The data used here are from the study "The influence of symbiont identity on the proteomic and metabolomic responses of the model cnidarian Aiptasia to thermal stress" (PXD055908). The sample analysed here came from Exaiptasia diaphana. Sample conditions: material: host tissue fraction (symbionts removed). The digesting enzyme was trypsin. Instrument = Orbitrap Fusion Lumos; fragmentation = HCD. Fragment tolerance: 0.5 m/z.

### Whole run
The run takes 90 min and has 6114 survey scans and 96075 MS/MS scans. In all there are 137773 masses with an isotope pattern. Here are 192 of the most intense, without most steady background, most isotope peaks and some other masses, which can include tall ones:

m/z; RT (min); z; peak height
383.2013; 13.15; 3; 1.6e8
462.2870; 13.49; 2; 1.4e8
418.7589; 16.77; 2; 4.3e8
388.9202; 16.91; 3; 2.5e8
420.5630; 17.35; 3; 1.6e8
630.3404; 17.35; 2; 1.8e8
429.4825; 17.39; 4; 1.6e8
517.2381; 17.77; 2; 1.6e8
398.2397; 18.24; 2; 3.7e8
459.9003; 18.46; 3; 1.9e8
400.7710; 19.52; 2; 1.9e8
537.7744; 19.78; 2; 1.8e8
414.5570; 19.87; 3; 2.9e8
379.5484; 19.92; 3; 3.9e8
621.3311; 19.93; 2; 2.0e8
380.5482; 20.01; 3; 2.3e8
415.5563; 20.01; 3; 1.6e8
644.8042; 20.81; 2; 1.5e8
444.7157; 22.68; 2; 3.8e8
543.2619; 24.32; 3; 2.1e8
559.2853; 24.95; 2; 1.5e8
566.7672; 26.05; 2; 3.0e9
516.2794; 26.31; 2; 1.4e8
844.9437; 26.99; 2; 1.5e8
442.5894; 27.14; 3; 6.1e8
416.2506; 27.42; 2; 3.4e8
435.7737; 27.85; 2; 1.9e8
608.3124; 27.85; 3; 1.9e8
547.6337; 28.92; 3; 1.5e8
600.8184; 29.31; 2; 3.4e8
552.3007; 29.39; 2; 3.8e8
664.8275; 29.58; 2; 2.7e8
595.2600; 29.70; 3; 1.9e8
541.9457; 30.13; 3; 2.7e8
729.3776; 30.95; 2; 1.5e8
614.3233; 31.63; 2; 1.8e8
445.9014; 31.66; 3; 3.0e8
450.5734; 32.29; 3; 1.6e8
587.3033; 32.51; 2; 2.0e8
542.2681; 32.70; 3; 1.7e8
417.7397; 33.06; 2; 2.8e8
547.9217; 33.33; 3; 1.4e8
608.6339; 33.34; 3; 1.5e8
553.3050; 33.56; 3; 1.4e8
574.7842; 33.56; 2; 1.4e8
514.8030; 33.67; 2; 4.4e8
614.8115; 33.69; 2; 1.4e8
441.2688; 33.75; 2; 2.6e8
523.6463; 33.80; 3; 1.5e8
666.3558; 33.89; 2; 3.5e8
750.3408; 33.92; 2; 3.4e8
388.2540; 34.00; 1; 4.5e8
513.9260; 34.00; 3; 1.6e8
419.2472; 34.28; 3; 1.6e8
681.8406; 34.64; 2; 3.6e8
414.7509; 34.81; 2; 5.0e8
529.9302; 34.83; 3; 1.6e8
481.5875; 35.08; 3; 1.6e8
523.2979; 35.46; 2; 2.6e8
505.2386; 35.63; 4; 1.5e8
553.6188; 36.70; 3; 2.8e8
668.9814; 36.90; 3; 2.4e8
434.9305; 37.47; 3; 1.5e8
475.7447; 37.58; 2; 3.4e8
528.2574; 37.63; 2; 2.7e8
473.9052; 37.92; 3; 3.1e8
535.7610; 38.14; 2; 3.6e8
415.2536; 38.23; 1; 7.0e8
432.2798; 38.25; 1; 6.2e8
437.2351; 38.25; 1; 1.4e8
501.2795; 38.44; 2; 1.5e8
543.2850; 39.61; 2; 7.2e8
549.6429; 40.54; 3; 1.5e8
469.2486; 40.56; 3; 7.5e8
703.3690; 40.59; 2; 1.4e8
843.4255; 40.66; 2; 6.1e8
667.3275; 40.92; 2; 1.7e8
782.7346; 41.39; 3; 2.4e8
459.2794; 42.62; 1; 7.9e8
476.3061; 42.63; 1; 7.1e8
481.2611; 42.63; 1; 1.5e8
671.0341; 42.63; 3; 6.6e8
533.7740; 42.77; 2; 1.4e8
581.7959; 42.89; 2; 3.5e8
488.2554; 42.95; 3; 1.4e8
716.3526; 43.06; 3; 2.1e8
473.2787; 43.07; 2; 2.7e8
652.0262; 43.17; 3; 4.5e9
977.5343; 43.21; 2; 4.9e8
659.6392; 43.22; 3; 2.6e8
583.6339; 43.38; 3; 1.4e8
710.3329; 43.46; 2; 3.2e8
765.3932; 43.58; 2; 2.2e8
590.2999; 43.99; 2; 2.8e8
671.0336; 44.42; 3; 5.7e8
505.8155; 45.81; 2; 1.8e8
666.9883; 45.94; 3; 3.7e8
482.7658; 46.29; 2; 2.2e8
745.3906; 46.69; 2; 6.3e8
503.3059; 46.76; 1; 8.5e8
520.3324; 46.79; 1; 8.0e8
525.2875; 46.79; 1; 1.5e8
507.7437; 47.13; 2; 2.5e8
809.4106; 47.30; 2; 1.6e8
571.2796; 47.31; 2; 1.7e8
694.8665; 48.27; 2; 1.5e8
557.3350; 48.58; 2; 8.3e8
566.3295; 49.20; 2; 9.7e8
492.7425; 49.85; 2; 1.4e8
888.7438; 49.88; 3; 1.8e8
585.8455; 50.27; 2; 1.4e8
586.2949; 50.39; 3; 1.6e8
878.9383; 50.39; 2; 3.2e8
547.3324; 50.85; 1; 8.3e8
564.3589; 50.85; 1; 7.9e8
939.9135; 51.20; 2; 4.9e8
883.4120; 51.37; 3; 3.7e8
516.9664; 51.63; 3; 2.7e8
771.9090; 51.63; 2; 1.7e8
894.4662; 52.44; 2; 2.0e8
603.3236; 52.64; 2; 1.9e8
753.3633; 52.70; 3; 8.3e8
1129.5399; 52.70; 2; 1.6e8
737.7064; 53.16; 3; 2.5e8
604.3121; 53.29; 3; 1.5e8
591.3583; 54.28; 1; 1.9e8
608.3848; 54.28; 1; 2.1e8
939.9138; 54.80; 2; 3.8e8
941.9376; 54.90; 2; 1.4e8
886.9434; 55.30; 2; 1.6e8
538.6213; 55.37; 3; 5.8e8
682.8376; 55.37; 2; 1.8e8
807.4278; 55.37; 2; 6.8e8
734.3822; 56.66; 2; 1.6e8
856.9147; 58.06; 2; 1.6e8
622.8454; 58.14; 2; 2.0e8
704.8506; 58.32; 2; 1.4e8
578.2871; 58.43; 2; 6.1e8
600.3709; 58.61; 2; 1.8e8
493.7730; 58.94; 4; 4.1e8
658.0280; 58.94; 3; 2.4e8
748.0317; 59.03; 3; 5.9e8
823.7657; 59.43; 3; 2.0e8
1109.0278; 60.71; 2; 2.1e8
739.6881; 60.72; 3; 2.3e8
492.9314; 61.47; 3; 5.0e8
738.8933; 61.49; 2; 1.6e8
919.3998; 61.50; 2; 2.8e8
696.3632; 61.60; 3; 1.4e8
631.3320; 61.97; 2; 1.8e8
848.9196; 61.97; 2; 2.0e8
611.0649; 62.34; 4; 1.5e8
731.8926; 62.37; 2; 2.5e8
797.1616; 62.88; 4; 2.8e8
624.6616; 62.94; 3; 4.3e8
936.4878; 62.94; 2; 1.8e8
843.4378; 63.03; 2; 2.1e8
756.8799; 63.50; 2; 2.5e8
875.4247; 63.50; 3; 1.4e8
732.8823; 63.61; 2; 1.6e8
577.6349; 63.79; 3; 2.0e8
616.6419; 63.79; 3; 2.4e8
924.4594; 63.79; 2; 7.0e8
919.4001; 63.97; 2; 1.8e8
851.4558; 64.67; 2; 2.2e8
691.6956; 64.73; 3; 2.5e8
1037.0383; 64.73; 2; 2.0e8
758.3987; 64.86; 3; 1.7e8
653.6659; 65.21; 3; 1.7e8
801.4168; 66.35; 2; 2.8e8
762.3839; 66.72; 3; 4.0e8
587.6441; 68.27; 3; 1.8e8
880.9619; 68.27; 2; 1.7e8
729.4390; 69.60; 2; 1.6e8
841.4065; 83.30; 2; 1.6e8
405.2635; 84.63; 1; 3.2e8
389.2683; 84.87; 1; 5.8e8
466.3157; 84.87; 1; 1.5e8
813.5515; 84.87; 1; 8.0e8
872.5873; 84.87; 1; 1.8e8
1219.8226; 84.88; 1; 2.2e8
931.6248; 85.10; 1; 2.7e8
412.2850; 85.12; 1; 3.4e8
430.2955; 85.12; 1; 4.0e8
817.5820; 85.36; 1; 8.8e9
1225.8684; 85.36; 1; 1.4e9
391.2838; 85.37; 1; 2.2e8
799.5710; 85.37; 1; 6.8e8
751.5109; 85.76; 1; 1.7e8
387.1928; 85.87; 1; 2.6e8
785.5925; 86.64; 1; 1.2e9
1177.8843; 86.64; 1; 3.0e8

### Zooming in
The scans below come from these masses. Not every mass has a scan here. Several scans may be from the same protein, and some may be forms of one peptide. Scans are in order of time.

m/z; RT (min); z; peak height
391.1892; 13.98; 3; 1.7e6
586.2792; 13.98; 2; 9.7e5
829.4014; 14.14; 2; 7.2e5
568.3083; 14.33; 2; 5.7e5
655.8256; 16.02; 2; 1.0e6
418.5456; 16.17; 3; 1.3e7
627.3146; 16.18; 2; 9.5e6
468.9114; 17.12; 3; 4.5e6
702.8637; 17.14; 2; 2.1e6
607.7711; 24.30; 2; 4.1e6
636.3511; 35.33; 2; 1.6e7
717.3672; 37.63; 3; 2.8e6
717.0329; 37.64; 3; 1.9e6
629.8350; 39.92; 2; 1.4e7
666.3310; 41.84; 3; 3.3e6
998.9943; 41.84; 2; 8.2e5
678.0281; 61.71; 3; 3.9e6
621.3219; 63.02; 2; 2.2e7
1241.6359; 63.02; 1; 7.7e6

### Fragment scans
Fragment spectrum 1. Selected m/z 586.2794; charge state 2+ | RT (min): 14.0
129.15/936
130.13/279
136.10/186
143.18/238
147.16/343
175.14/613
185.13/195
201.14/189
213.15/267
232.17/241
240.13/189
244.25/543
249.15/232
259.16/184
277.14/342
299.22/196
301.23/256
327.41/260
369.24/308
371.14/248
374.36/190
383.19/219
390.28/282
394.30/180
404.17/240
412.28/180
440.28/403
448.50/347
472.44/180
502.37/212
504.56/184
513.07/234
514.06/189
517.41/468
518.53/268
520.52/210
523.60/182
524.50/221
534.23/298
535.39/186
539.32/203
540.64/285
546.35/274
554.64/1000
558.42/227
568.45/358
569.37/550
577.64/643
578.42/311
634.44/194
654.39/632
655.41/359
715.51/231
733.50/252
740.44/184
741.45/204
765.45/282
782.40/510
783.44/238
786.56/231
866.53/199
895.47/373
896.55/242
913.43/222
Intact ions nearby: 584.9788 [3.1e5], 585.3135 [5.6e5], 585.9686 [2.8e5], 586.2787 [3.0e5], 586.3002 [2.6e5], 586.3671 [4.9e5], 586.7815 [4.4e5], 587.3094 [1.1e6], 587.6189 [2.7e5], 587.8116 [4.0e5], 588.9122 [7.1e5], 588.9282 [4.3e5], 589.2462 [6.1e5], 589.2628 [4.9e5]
First choice: M[Oxidation]ELQHLNDR (prob. 99%)
Assigned peaks:
mz,ion
175.14,y1
249.15,a2
259.16,b2-H2O or y4^2
277.14,b2
390.28,b3
404.17,y3
448.50,y7^2
513.07,y8^2
517.41,y4
577.64,precursor-H2O^2
654.39,y5
765.45,y6-NH3
782.40,y6
783.44,y6 13C
895.47,y7
896.55,y7 13C

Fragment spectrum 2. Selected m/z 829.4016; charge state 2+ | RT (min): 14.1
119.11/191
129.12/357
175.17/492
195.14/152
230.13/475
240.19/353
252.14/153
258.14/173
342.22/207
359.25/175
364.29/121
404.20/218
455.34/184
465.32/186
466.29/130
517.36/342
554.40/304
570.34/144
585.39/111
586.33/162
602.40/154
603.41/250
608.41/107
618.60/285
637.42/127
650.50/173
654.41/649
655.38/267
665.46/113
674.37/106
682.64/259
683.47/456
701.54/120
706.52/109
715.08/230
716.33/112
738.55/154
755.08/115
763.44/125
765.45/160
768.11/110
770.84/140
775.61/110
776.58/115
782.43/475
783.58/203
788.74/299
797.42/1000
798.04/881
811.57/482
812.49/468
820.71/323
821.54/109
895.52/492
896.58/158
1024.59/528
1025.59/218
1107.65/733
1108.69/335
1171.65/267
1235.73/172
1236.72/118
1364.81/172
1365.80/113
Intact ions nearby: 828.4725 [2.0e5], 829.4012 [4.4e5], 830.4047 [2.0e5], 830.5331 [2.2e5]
Compared with scan 1, the neutral mass is about 486.24 Da heavier. The peaks in common include that scan's y1, y3, y4, y5, y6 and y7. Shifted by that mass: that scan's b2 to 763.44 (b6 here).
First choice: TQEKM[Oxidation]ELQHLNDR (prob. 99%)
Assigned peaks:
mz,ion
175.17,y1
230.13,b2
342.22,b3-NH3
359.25,b3
404.20,y3
517.36,y4
586.33,y9^2
637.42,y5-NH3
650.50,y10^2
654.41,y5
655.38,y5 13C
715.08,y11^2
763.44,b6
765.45,y6-NH3
782.43,y6
783.58,y6 13C
820.71,precursor-H2O^2
895.52,y7
896.58,y7 13C
1024.59,y8
1025.59,y8 13C
1171.65,y9

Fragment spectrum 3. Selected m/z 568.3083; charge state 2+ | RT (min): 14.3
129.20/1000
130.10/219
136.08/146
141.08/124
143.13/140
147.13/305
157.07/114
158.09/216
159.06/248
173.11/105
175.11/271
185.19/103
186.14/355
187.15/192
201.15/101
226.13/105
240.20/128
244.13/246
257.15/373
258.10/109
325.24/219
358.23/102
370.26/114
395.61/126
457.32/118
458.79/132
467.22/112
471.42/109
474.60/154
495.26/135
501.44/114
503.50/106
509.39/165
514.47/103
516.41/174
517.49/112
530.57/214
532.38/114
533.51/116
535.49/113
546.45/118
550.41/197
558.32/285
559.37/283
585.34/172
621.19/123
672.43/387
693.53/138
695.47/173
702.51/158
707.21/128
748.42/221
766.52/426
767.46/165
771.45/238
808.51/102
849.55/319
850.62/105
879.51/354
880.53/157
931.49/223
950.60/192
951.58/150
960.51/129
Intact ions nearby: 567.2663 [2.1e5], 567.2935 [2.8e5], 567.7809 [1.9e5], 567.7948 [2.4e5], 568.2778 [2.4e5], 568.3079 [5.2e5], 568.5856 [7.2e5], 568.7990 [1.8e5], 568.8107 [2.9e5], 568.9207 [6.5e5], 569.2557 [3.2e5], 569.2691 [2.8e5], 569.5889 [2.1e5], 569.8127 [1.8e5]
First choice: NAALAADYKAK (prob. 99%)
Assigned peaks:
mz,ion
129.20,y1-H2O
136.08,imm Y
147.13,y1
158.09,a2
186.14,b2
201.15,y2-NH3
240.20,b3-NH3
257.15,b3
370.26,b4
495.26,b6-NH3 or b10^2
509.39,y4
695.47,y6
748.42,y7-H2O
766.52,y7
767.46,y7 13C
879.51,y8
880.53,y8 13C
950.60,y9

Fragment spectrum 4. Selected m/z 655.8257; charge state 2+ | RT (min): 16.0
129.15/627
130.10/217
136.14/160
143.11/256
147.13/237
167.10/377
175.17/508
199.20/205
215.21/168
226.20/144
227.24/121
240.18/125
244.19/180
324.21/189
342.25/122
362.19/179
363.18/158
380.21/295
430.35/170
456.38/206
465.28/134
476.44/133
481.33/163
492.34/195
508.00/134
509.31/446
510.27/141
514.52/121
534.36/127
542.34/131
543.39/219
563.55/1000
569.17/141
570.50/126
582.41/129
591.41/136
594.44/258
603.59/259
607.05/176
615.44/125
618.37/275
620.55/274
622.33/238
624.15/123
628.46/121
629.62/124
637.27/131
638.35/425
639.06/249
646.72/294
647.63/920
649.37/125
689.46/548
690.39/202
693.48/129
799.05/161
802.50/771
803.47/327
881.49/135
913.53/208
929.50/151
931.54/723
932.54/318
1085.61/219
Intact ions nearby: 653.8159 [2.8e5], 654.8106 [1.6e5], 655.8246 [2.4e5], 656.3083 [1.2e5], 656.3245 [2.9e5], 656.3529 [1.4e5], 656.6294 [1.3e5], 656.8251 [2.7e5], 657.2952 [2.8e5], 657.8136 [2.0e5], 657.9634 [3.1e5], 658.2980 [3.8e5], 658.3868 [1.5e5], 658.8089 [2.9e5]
First choice: ANH[Carbamidomethyl]EIASLQDR (prob. 70%) or [Carbamidomethyl]-ANHEIASLQDR (prob. 15%) or other (prob. 15%)
The site of the modification is ambiguous.
Assigned peaks (best match):
mz,ion
175.17,y1
362.19,b3-H2O
380.21,b3
481.33,a4
509.31,b4
510.27,b4 13C
563.55,y9^2
618.37,y5
620.55,y10^2
622.33,b5
646.72,precursor-H2O^2
689.46,y6
690.39,y6 13C
693.48,b6
802.50,y7
803.47,y7 13C
913.53,y8-H2O
931.54,y8
932.54,y8 13C

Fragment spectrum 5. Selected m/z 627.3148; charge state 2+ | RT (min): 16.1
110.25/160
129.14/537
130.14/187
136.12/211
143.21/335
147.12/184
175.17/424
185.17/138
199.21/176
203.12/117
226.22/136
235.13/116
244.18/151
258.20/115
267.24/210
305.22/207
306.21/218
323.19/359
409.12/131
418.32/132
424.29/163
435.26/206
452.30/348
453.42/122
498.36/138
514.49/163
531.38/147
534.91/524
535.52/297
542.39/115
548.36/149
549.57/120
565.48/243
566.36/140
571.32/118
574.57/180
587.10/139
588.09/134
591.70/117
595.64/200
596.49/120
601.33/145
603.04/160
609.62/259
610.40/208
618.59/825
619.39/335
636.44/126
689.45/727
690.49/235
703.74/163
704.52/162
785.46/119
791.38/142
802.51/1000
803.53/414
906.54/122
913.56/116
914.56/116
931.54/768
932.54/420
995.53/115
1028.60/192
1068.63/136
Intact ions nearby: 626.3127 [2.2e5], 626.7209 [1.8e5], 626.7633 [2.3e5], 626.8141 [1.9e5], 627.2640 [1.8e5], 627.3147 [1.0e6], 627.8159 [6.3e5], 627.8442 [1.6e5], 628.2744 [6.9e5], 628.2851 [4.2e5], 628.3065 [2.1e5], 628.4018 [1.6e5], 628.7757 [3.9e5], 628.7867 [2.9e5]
First choice: ANHEIASLQDR (prob. 99%)
Assigned peaks:
mz,ion
110.25,imm H
175.17,y1
305.22,b3-H2O
306.21,b3-NH3
323.19,b3
418.32,y3
424.29,a4
435.26,b4-NH3
452.30,b4
453.42,b4 13C
531.38,y4
534.91,y9^2
548.36,b5-NH3
565.48,b5
601.33,y5-NH3
618.59,precursor-H2O^2
636.44,b6
689.45,y6
690.49,y6 13C
785.46,y7-NH3
802.51,y7
803.53,y7 13C
913.56,y8-H2O
914.56,y8-NH3
931.54,y8
932.54,y8 13C
1068.63,y9

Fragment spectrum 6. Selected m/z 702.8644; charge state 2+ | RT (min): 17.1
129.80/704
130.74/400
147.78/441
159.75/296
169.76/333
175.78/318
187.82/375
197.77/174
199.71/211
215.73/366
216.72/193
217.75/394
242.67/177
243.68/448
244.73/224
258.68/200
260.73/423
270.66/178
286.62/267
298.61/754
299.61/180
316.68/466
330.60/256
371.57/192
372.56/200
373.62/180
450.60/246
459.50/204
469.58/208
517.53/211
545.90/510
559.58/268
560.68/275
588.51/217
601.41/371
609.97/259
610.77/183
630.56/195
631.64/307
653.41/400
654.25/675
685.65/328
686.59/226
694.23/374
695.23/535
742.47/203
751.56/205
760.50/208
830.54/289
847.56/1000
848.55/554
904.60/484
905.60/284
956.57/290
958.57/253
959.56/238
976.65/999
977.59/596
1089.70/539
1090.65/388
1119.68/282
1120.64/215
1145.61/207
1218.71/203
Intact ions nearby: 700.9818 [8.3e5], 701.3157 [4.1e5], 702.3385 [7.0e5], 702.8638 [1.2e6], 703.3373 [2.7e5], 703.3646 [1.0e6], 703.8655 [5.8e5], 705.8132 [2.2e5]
First choice: VSELESENKELK (prob. 99%)
Assigned peaks:
mz,ion
517.53,y4
609.97,y10^2
631.64,y5
653.41,y11^2
694.23,precursor-H2O^2
742.47,y6-H2O
760.50,y6
830.54,y7-NH3
847.56,y7
848.55,y7 13C
958.57,y8-H2O
976.65,y8
977.59,y8 13C
1089.70,y9
1090.65,y9 13C
1145.61,b10
1218.71,y10

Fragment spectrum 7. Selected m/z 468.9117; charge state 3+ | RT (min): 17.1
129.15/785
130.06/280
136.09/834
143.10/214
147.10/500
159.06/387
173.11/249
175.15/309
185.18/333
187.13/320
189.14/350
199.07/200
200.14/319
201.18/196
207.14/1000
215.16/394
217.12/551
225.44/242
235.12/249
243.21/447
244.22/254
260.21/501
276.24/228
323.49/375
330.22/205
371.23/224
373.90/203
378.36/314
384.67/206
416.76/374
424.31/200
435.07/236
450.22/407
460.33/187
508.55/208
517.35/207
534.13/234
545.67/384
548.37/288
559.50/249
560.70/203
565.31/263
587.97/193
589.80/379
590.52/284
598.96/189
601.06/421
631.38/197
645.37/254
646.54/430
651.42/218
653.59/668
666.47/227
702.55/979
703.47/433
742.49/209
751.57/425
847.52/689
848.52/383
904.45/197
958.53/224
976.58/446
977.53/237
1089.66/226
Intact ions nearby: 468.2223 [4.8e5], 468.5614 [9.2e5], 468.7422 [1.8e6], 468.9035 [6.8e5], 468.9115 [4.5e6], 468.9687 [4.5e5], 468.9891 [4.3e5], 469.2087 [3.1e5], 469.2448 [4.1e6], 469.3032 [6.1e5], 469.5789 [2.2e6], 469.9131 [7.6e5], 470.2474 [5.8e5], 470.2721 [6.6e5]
Same neutral mass as scan 6, at another charge and at about the same time. Recurring here: scan 6's y4, y5, y7, y8, y9 and y11^2.
First choice: VSELESENKELK (prob. 99%)
Assigned peaks:
mz,ion
129.15,y1-H2O
147.10,y1
159.06,a2
187.13,b2
260.21,y2
323.49,b6^2
371.23,y3-H2O
424.31,y7^2
517.35,y4
545.67,y9^2
631.38,y5
645.37,b6
653.59,y11^2
847.52,y7
848.52,y7 13C
976.58,y8
977.53,y8 13C
1089.66,y9

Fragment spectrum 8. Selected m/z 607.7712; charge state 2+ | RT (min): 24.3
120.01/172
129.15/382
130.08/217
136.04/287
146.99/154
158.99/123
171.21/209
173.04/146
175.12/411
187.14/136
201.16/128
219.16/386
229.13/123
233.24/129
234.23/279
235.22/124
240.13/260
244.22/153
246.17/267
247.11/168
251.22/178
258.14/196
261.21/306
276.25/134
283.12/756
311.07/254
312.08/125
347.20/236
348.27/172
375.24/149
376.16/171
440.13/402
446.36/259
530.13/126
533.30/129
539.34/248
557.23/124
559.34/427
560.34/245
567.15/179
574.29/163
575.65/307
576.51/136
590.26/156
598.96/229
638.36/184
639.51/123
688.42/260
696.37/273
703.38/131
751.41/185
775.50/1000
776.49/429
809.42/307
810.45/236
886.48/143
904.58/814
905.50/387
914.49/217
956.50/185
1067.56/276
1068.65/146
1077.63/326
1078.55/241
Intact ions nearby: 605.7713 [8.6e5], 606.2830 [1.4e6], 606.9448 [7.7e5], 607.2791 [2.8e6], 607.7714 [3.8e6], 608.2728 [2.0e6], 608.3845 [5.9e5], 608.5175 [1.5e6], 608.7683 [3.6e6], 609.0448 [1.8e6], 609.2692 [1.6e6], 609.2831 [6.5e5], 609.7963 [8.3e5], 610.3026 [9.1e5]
First choice: M[Oxidation]YESELAEAR (prob. 99%)
Assigned peaks:
mz,ion
120.01,a1
136.04,imm Y
175.12,y1
229.13,y2-NH3
246.17,y2
283.12,a2
311.07,b2
375.24,y3
440.13,b3
446.36,y4
559.34,y5
598.96,precursor-H2O^2
688.42,y6
751.41,b6-H2O
775.50,y7
776.49,y7 13C
886.48,y8-H2O
904.58,y8
905.50,y8 13C
1067.56,y9
1068.65,y9 13C

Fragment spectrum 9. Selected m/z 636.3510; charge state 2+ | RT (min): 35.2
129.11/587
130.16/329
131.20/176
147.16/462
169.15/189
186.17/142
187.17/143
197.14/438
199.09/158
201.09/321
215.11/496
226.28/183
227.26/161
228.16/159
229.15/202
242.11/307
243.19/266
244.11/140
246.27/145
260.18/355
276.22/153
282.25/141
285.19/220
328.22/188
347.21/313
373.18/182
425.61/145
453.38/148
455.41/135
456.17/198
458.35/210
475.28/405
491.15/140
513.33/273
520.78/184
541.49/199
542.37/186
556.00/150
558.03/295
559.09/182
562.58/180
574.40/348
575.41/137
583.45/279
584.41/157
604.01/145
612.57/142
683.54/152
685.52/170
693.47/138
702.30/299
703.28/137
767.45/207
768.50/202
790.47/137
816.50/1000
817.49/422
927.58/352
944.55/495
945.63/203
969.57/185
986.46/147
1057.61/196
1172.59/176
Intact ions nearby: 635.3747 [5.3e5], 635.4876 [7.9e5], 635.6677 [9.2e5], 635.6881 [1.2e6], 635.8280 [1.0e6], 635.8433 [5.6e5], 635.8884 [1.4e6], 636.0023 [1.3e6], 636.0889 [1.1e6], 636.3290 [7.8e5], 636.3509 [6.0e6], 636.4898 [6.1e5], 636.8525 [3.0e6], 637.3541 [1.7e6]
First choice: VDLQNQVQSLK (prob. 99%)
Assigned peaks:
mz,ion
129.11,y1-H2O
147.16,y1
187.17,a2
197.14,b2-H2O
215.11,b2
242.11,y2-H2O
260.18,y2
328.22,b3
347.21,y3
456.17,b4
475.28,y4
574.40,y5
575.41,y5 13C
702.30,y6
703.28,y6 13C
816.50,y7
817.49,y7 13C
944.55,y8
945.63,y8 13C
1057.61,y9
1172.59,y10

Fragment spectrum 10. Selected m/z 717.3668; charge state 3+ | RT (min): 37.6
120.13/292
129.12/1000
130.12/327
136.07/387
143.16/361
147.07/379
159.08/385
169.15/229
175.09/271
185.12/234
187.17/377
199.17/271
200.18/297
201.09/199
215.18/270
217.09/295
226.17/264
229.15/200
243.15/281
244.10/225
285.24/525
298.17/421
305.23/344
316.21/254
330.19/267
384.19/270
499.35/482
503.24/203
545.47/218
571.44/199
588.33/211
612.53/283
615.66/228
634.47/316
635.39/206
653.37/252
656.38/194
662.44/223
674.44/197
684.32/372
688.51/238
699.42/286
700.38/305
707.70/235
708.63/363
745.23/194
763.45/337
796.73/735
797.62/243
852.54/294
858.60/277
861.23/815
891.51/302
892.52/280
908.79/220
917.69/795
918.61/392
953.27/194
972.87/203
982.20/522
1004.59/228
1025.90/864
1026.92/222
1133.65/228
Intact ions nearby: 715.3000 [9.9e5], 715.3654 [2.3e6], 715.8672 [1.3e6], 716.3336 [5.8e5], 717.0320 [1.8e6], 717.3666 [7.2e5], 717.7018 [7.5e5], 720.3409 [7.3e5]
First choice: VSELESENKELKETLDSAK picked at isotope +1 (prob. 99%)
Assigned peaks:
mz,ion
129.12,y1-H2O
147.07,y1
159.08,a2
169.15,b2-H2O
187.17,b2
200.18,y2-H2O
298.17,b3-H2O
305.23,y3
316.21,b3
503.24,y9^2
634.47,y6
684.32,y18^3
688.51,y12^2
763.45,y7
796.73,y14^2
861.23,y15^2
891.51,y8
917.69,y16^2
982.20,y17^2
1004.59,y9
1025.90,y18^2
1133.65,y10

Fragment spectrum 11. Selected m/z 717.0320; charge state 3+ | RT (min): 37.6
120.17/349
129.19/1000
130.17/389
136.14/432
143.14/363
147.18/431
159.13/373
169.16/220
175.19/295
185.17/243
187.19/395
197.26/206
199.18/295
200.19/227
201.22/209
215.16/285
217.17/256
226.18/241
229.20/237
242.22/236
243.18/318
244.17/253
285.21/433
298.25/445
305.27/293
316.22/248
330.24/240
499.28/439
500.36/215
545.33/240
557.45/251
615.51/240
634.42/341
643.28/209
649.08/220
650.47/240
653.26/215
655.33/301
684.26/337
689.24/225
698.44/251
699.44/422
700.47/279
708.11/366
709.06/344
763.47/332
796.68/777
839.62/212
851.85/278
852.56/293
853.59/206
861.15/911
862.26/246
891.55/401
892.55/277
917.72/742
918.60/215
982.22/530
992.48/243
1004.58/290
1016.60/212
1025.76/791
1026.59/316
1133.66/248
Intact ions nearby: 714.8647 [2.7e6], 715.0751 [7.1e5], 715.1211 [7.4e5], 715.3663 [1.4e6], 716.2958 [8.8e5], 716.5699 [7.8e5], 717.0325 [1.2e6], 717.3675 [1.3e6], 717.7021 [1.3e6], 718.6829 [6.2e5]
Compared with scan 7, this peptide measures about 744.36 Da heavier. The peaks in common include scan 7's b2 and y1. Moved by the same mass, divided by the ion's charge: scan 7's y2 to 1004.58 (y9 here), y7^2 to 796.68 (y14^2 here), y9^2 to 917.72 (y16^2 here), y11^2 to 1025.76 (y18^2 here).
First choice: VSELESENKELKETLDSAK (prob. 99%)
Assigned peaks:
mz,ion
129.19,y1-H2O
147.18,y1
159.13,a2
169.16,b2-H2O
187.19,b2
298.25,b3-H2O
305.27,y3
316.22,b3
634.42,y6
655.33,y17^3
684.26,y18^3
763.47,y7
796.68,y14^2
861.15,y15^2
891.55,y8
892.55,y8 13C
917.72,y16^2
982.22,y17^2
1004.58,y9
1016.60,b9
1025.76,y18^2
1133.66,y10

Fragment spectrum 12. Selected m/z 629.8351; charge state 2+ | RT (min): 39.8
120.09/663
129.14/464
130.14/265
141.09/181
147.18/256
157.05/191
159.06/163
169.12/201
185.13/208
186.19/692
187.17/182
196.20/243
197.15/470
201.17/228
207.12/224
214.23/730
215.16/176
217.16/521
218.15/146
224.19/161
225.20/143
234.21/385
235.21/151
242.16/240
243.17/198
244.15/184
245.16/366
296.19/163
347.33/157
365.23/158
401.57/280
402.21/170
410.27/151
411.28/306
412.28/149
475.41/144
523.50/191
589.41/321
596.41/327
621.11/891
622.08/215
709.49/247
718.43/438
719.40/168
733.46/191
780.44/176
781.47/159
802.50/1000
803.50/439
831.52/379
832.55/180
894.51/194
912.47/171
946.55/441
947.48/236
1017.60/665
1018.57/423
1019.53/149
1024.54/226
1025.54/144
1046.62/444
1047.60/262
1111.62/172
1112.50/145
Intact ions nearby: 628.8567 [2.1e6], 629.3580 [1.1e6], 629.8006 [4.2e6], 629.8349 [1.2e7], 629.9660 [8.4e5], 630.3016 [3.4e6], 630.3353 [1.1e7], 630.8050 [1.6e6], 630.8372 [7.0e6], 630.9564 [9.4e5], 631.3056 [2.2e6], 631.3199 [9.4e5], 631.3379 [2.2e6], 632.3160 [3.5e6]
First choice: QLADLENQLSK (prob. 99%)
Assigned peaks:
mz,ion
129.14,y1-H2O
147.18,y1
214.23,a2
217.16,y2-NH3
224.19,b2-H2O
234.21,y2
242.16,b2
296.19,b3-NH3
347.33,y3
410.27,b4-H2O
411.28,b4-NH3
475.41,y4
589.41,y5
621.11,precursor-H2O^2
718.43,y6
719.40,y6 13C
831.52,y7
832.55,y7 13C
894.51,b8-H2O
912.47,b8
946.55,y8
947.48,y8 13C
1017.60,y9
1018.57,y9 13C

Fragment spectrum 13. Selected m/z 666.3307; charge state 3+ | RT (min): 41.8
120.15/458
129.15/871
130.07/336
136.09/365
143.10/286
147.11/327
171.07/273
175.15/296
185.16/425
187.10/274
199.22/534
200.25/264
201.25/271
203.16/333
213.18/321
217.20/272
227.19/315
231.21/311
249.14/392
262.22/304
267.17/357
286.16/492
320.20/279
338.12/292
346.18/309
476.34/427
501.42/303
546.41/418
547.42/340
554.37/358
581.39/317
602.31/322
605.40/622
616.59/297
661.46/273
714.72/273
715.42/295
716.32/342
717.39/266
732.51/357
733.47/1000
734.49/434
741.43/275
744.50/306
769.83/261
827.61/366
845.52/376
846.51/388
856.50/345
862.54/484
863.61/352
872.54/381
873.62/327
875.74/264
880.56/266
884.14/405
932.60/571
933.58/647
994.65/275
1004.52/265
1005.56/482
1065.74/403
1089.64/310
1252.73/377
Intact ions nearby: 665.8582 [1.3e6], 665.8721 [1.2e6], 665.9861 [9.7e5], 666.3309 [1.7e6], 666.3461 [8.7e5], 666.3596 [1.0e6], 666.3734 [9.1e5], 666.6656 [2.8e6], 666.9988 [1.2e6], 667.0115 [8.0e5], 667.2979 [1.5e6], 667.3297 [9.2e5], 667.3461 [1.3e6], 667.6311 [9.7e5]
First choice: ETLDSAKYNLEQETLSR (prob. 99%)
Assigned peaks:
mz,ion
136.09,imm Y
175.15,y1
203.16,a2
213.18,b2-H2O
231.21,b2
262.22,y2
476.34,y4
546.41,b5
605.40,y5
715.42,y6-H2O
733.47,y6
734.49,y6 13C
769.83,y13^2
827.61,y14^2
862.54,y7
880.56,a8
884.14,y15^2
1004.52,b9-H2O
1089.64,y9
1252.73,y10

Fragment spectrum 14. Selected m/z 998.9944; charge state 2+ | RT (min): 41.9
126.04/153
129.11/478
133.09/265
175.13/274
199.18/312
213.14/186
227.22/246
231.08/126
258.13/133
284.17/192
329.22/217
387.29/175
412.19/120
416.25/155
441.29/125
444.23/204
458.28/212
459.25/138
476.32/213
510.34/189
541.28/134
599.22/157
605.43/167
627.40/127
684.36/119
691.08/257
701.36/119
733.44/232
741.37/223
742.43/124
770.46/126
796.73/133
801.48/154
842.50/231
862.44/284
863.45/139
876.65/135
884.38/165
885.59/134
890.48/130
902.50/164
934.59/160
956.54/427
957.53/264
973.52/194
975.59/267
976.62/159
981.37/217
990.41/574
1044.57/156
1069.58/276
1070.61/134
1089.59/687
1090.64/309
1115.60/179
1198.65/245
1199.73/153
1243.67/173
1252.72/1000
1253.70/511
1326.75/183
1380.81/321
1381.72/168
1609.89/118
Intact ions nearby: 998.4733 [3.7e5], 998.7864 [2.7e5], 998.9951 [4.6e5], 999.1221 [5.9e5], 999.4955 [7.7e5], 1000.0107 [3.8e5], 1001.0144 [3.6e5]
The same neutral mass as scan 13, at another charge and at about the same time. The peaks in common include scan 13's b2, y1, y4, y5, y6, y7, y9 and y10.
First choice: ETLDSAKYNLEQETLSR (prob. 99%)
Assigned peaks:
mz,ion
175.13,y1
213.14,b2-H2O
231.08,b2
441.29,b4-H2O
458.28,y4-H2O
476.32,y4
599.22,b6-H2O
605.43,y5
691.08,y11^2
733.44,y6
862.44,y7
863.45,y7 13C
890.48,b8-H2O
934.59,y16^2
975.59,y8
976.62,y8 13C
990.41,precursor-H2O^2
1089.59,y9
1090.64,y9 13C
1252.72,y10
1253.70,y10 13C
1380.81,y11
1381.72,y11 13C

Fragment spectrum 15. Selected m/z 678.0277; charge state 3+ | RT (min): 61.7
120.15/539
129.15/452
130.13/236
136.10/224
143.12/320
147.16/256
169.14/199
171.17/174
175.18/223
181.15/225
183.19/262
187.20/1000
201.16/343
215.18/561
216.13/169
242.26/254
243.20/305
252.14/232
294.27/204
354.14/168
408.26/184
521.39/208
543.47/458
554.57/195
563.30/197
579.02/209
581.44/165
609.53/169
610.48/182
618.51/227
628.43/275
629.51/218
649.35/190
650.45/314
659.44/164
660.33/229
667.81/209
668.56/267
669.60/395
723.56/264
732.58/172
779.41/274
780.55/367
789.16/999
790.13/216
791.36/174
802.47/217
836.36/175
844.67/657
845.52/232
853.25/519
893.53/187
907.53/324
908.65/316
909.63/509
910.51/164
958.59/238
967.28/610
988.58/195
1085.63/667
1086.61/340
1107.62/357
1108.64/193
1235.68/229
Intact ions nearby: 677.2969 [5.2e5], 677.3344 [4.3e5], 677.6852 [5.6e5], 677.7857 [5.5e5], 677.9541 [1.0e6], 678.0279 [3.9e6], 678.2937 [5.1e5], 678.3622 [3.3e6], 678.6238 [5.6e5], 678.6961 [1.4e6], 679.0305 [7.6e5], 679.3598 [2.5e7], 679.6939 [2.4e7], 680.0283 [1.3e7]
Relative to scan 9, the neutral mass is about 760.37 Da heavier. Recurring here: scan 9's b2 and y1. Shifted by that mass: scan 9's y3 to 1107.62 (y9 here), y4 to 1235.68 (y10 here).
First choice: VDLQNQVQSLKEELNFK (prob. 99%)
Assigned peaks:
mz,ion
120.15,imm F
129.15,y1-H2O
147.16,y1
187.20,a2
215.18,b2
294.27,y2
408.26,y3
521.39,y4
554.57,y9^2 or b10-H2O^2
563.30,b10^2
609.53,y10-H2O^2
618.51,y10^2 or b11-H2O^2
650.45,y5
667.81,y11^2
779.41,y6
789.16,y13^2
853.25,y14^2
907.53,y7
909.63,y15^2
967.28,y16^2
1107.62,y9
1108.64,y9 13C
1235.68,y10

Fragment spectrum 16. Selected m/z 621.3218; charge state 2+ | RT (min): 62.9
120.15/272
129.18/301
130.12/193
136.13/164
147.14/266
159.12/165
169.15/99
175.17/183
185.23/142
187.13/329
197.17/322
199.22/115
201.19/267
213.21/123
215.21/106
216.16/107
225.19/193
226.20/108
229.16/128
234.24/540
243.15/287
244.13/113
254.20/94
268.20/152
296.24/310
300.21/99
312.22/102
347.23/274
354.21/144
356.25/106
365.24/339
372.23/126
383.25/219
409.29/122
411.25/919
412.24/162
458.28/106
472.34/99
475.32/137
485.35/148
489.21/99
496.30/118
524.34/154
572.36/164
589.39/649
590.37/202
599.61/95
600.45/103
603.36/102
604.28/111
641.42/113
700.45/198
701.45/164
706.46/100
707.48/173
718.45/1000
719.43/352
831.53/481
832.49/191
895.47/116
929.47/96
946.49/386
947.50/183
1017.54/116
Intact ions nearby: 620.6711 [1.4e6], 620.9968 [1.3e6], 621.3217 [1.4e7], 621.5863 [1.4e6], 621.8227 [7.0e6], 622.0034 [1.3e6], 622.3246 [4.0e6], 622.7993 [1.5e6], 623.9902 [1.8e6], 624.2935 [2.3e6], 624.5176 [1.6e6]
Against scan 12, this peptide measures about 17.03 Da lighter. The peaks in common include that scan's y2, y3, y4, y5, y6, y7, y8 and y9. Shifted by that mass: that scan's b2 to 225.19, b8 to 895.47.
First choice: [Gln->pyro-Glu]-QLADLENQLSK (prob. 99%)
Assigned peaks:
mz,ion
129.18,y1-H2O
147.14,y1
197.17,a2
216.16,y2-H2O
225.19,b2
234.24,y2
268.20,a3
296.24,b3
347.23,y3
383.25,a4
411.25,b4
412.24,b4 13C
458.28,y4-NH3
475.32,y4
524.34,b5
572.36,y5-NH3
589.39,y5
590.37,y5 13C
700.45,y6-H2O
718.45,y6
719.43,y6 13C
831.53,y7
832.49,y7 13C
895.47,b8
929.47,y8-NH3
946.49,y8
947.50,y8 13C
1017.54,y9

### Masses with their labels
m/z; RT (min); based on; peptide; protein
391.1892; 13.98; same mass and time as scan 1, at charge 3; M[Oxidation]ELQHLNDR; Lamin (A0A913XHC1)
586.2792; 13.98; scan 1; M[Oxidation]ELQHLNDR; Lamin (A0A913XHC1)
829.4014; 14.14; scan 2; TQEKM[Oxidation]ELQHLNDR; Lamin (A0A913XHC1)
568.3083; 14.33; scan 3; NAALAADYKAK; Lamin (A0A913XHC1)
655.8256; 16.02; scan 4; ANH[Carbamidomethyl]EIASLQDR (site uncertain); Lamin (A0A913XHC1)
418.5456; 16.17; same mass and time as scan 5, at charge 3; ANHEIASLQDR; Lamin (A0A913XHC1)
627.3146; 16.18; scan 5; ANHEIASLQDR; Lamin (A0A913XHC1)
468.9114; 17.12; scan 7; VSELESENKELK; Lamin (A0A913XHC1)
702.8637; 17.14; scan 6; VSELESENKELK; Lamin (A0A913XHC1)
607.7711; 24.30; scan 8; M[Oxidation]YESELAEAR; Lamin (A0A913XHC1)
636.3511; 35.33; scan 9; VDLQNQVQSLK; Lamin (A0A913XHC1)
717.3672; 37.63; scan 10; VSELESENKELKETLDSAK picked at isotope +1; Lamin (A0A913XHC1)
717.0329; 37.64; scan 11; VSELESENKELKETLDSAK; Lamin (A0A913XHC1)
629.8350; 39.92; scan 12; QLADLENQLSK; Lamin (A0A913XHC1)
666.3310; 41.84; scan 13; ETLDSAKYNLEQETLSR; Lamin (A0A913XHC1)
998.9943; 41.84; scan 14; ETLDSAKYNLEQETLSR; Lamin (A0A913XHC1)
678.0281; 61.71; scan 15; VDLQNQVQSLKEELNFK; Lamin (A0A913XHC1)
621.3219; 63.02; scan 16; [Gln->pyro-Glu]-QLADLENQLSK; Lamin (A0A913XHC1)
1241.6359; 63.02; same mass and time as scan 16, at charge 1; [Gln->pyro-Glu]-QLADLENQLSK; Lamin (A0A913XHC1)

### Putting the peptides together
- Scans 1, 2, 3, 4, 5, 6, 7, 8, 9, 10, 11, 12, 13, 14, 15 and 16: 11 peptides of Lamin (A0A913XHC1). These scans cover residues 35-47, 86-95, 115-125 and 146-213 of its 574 residues.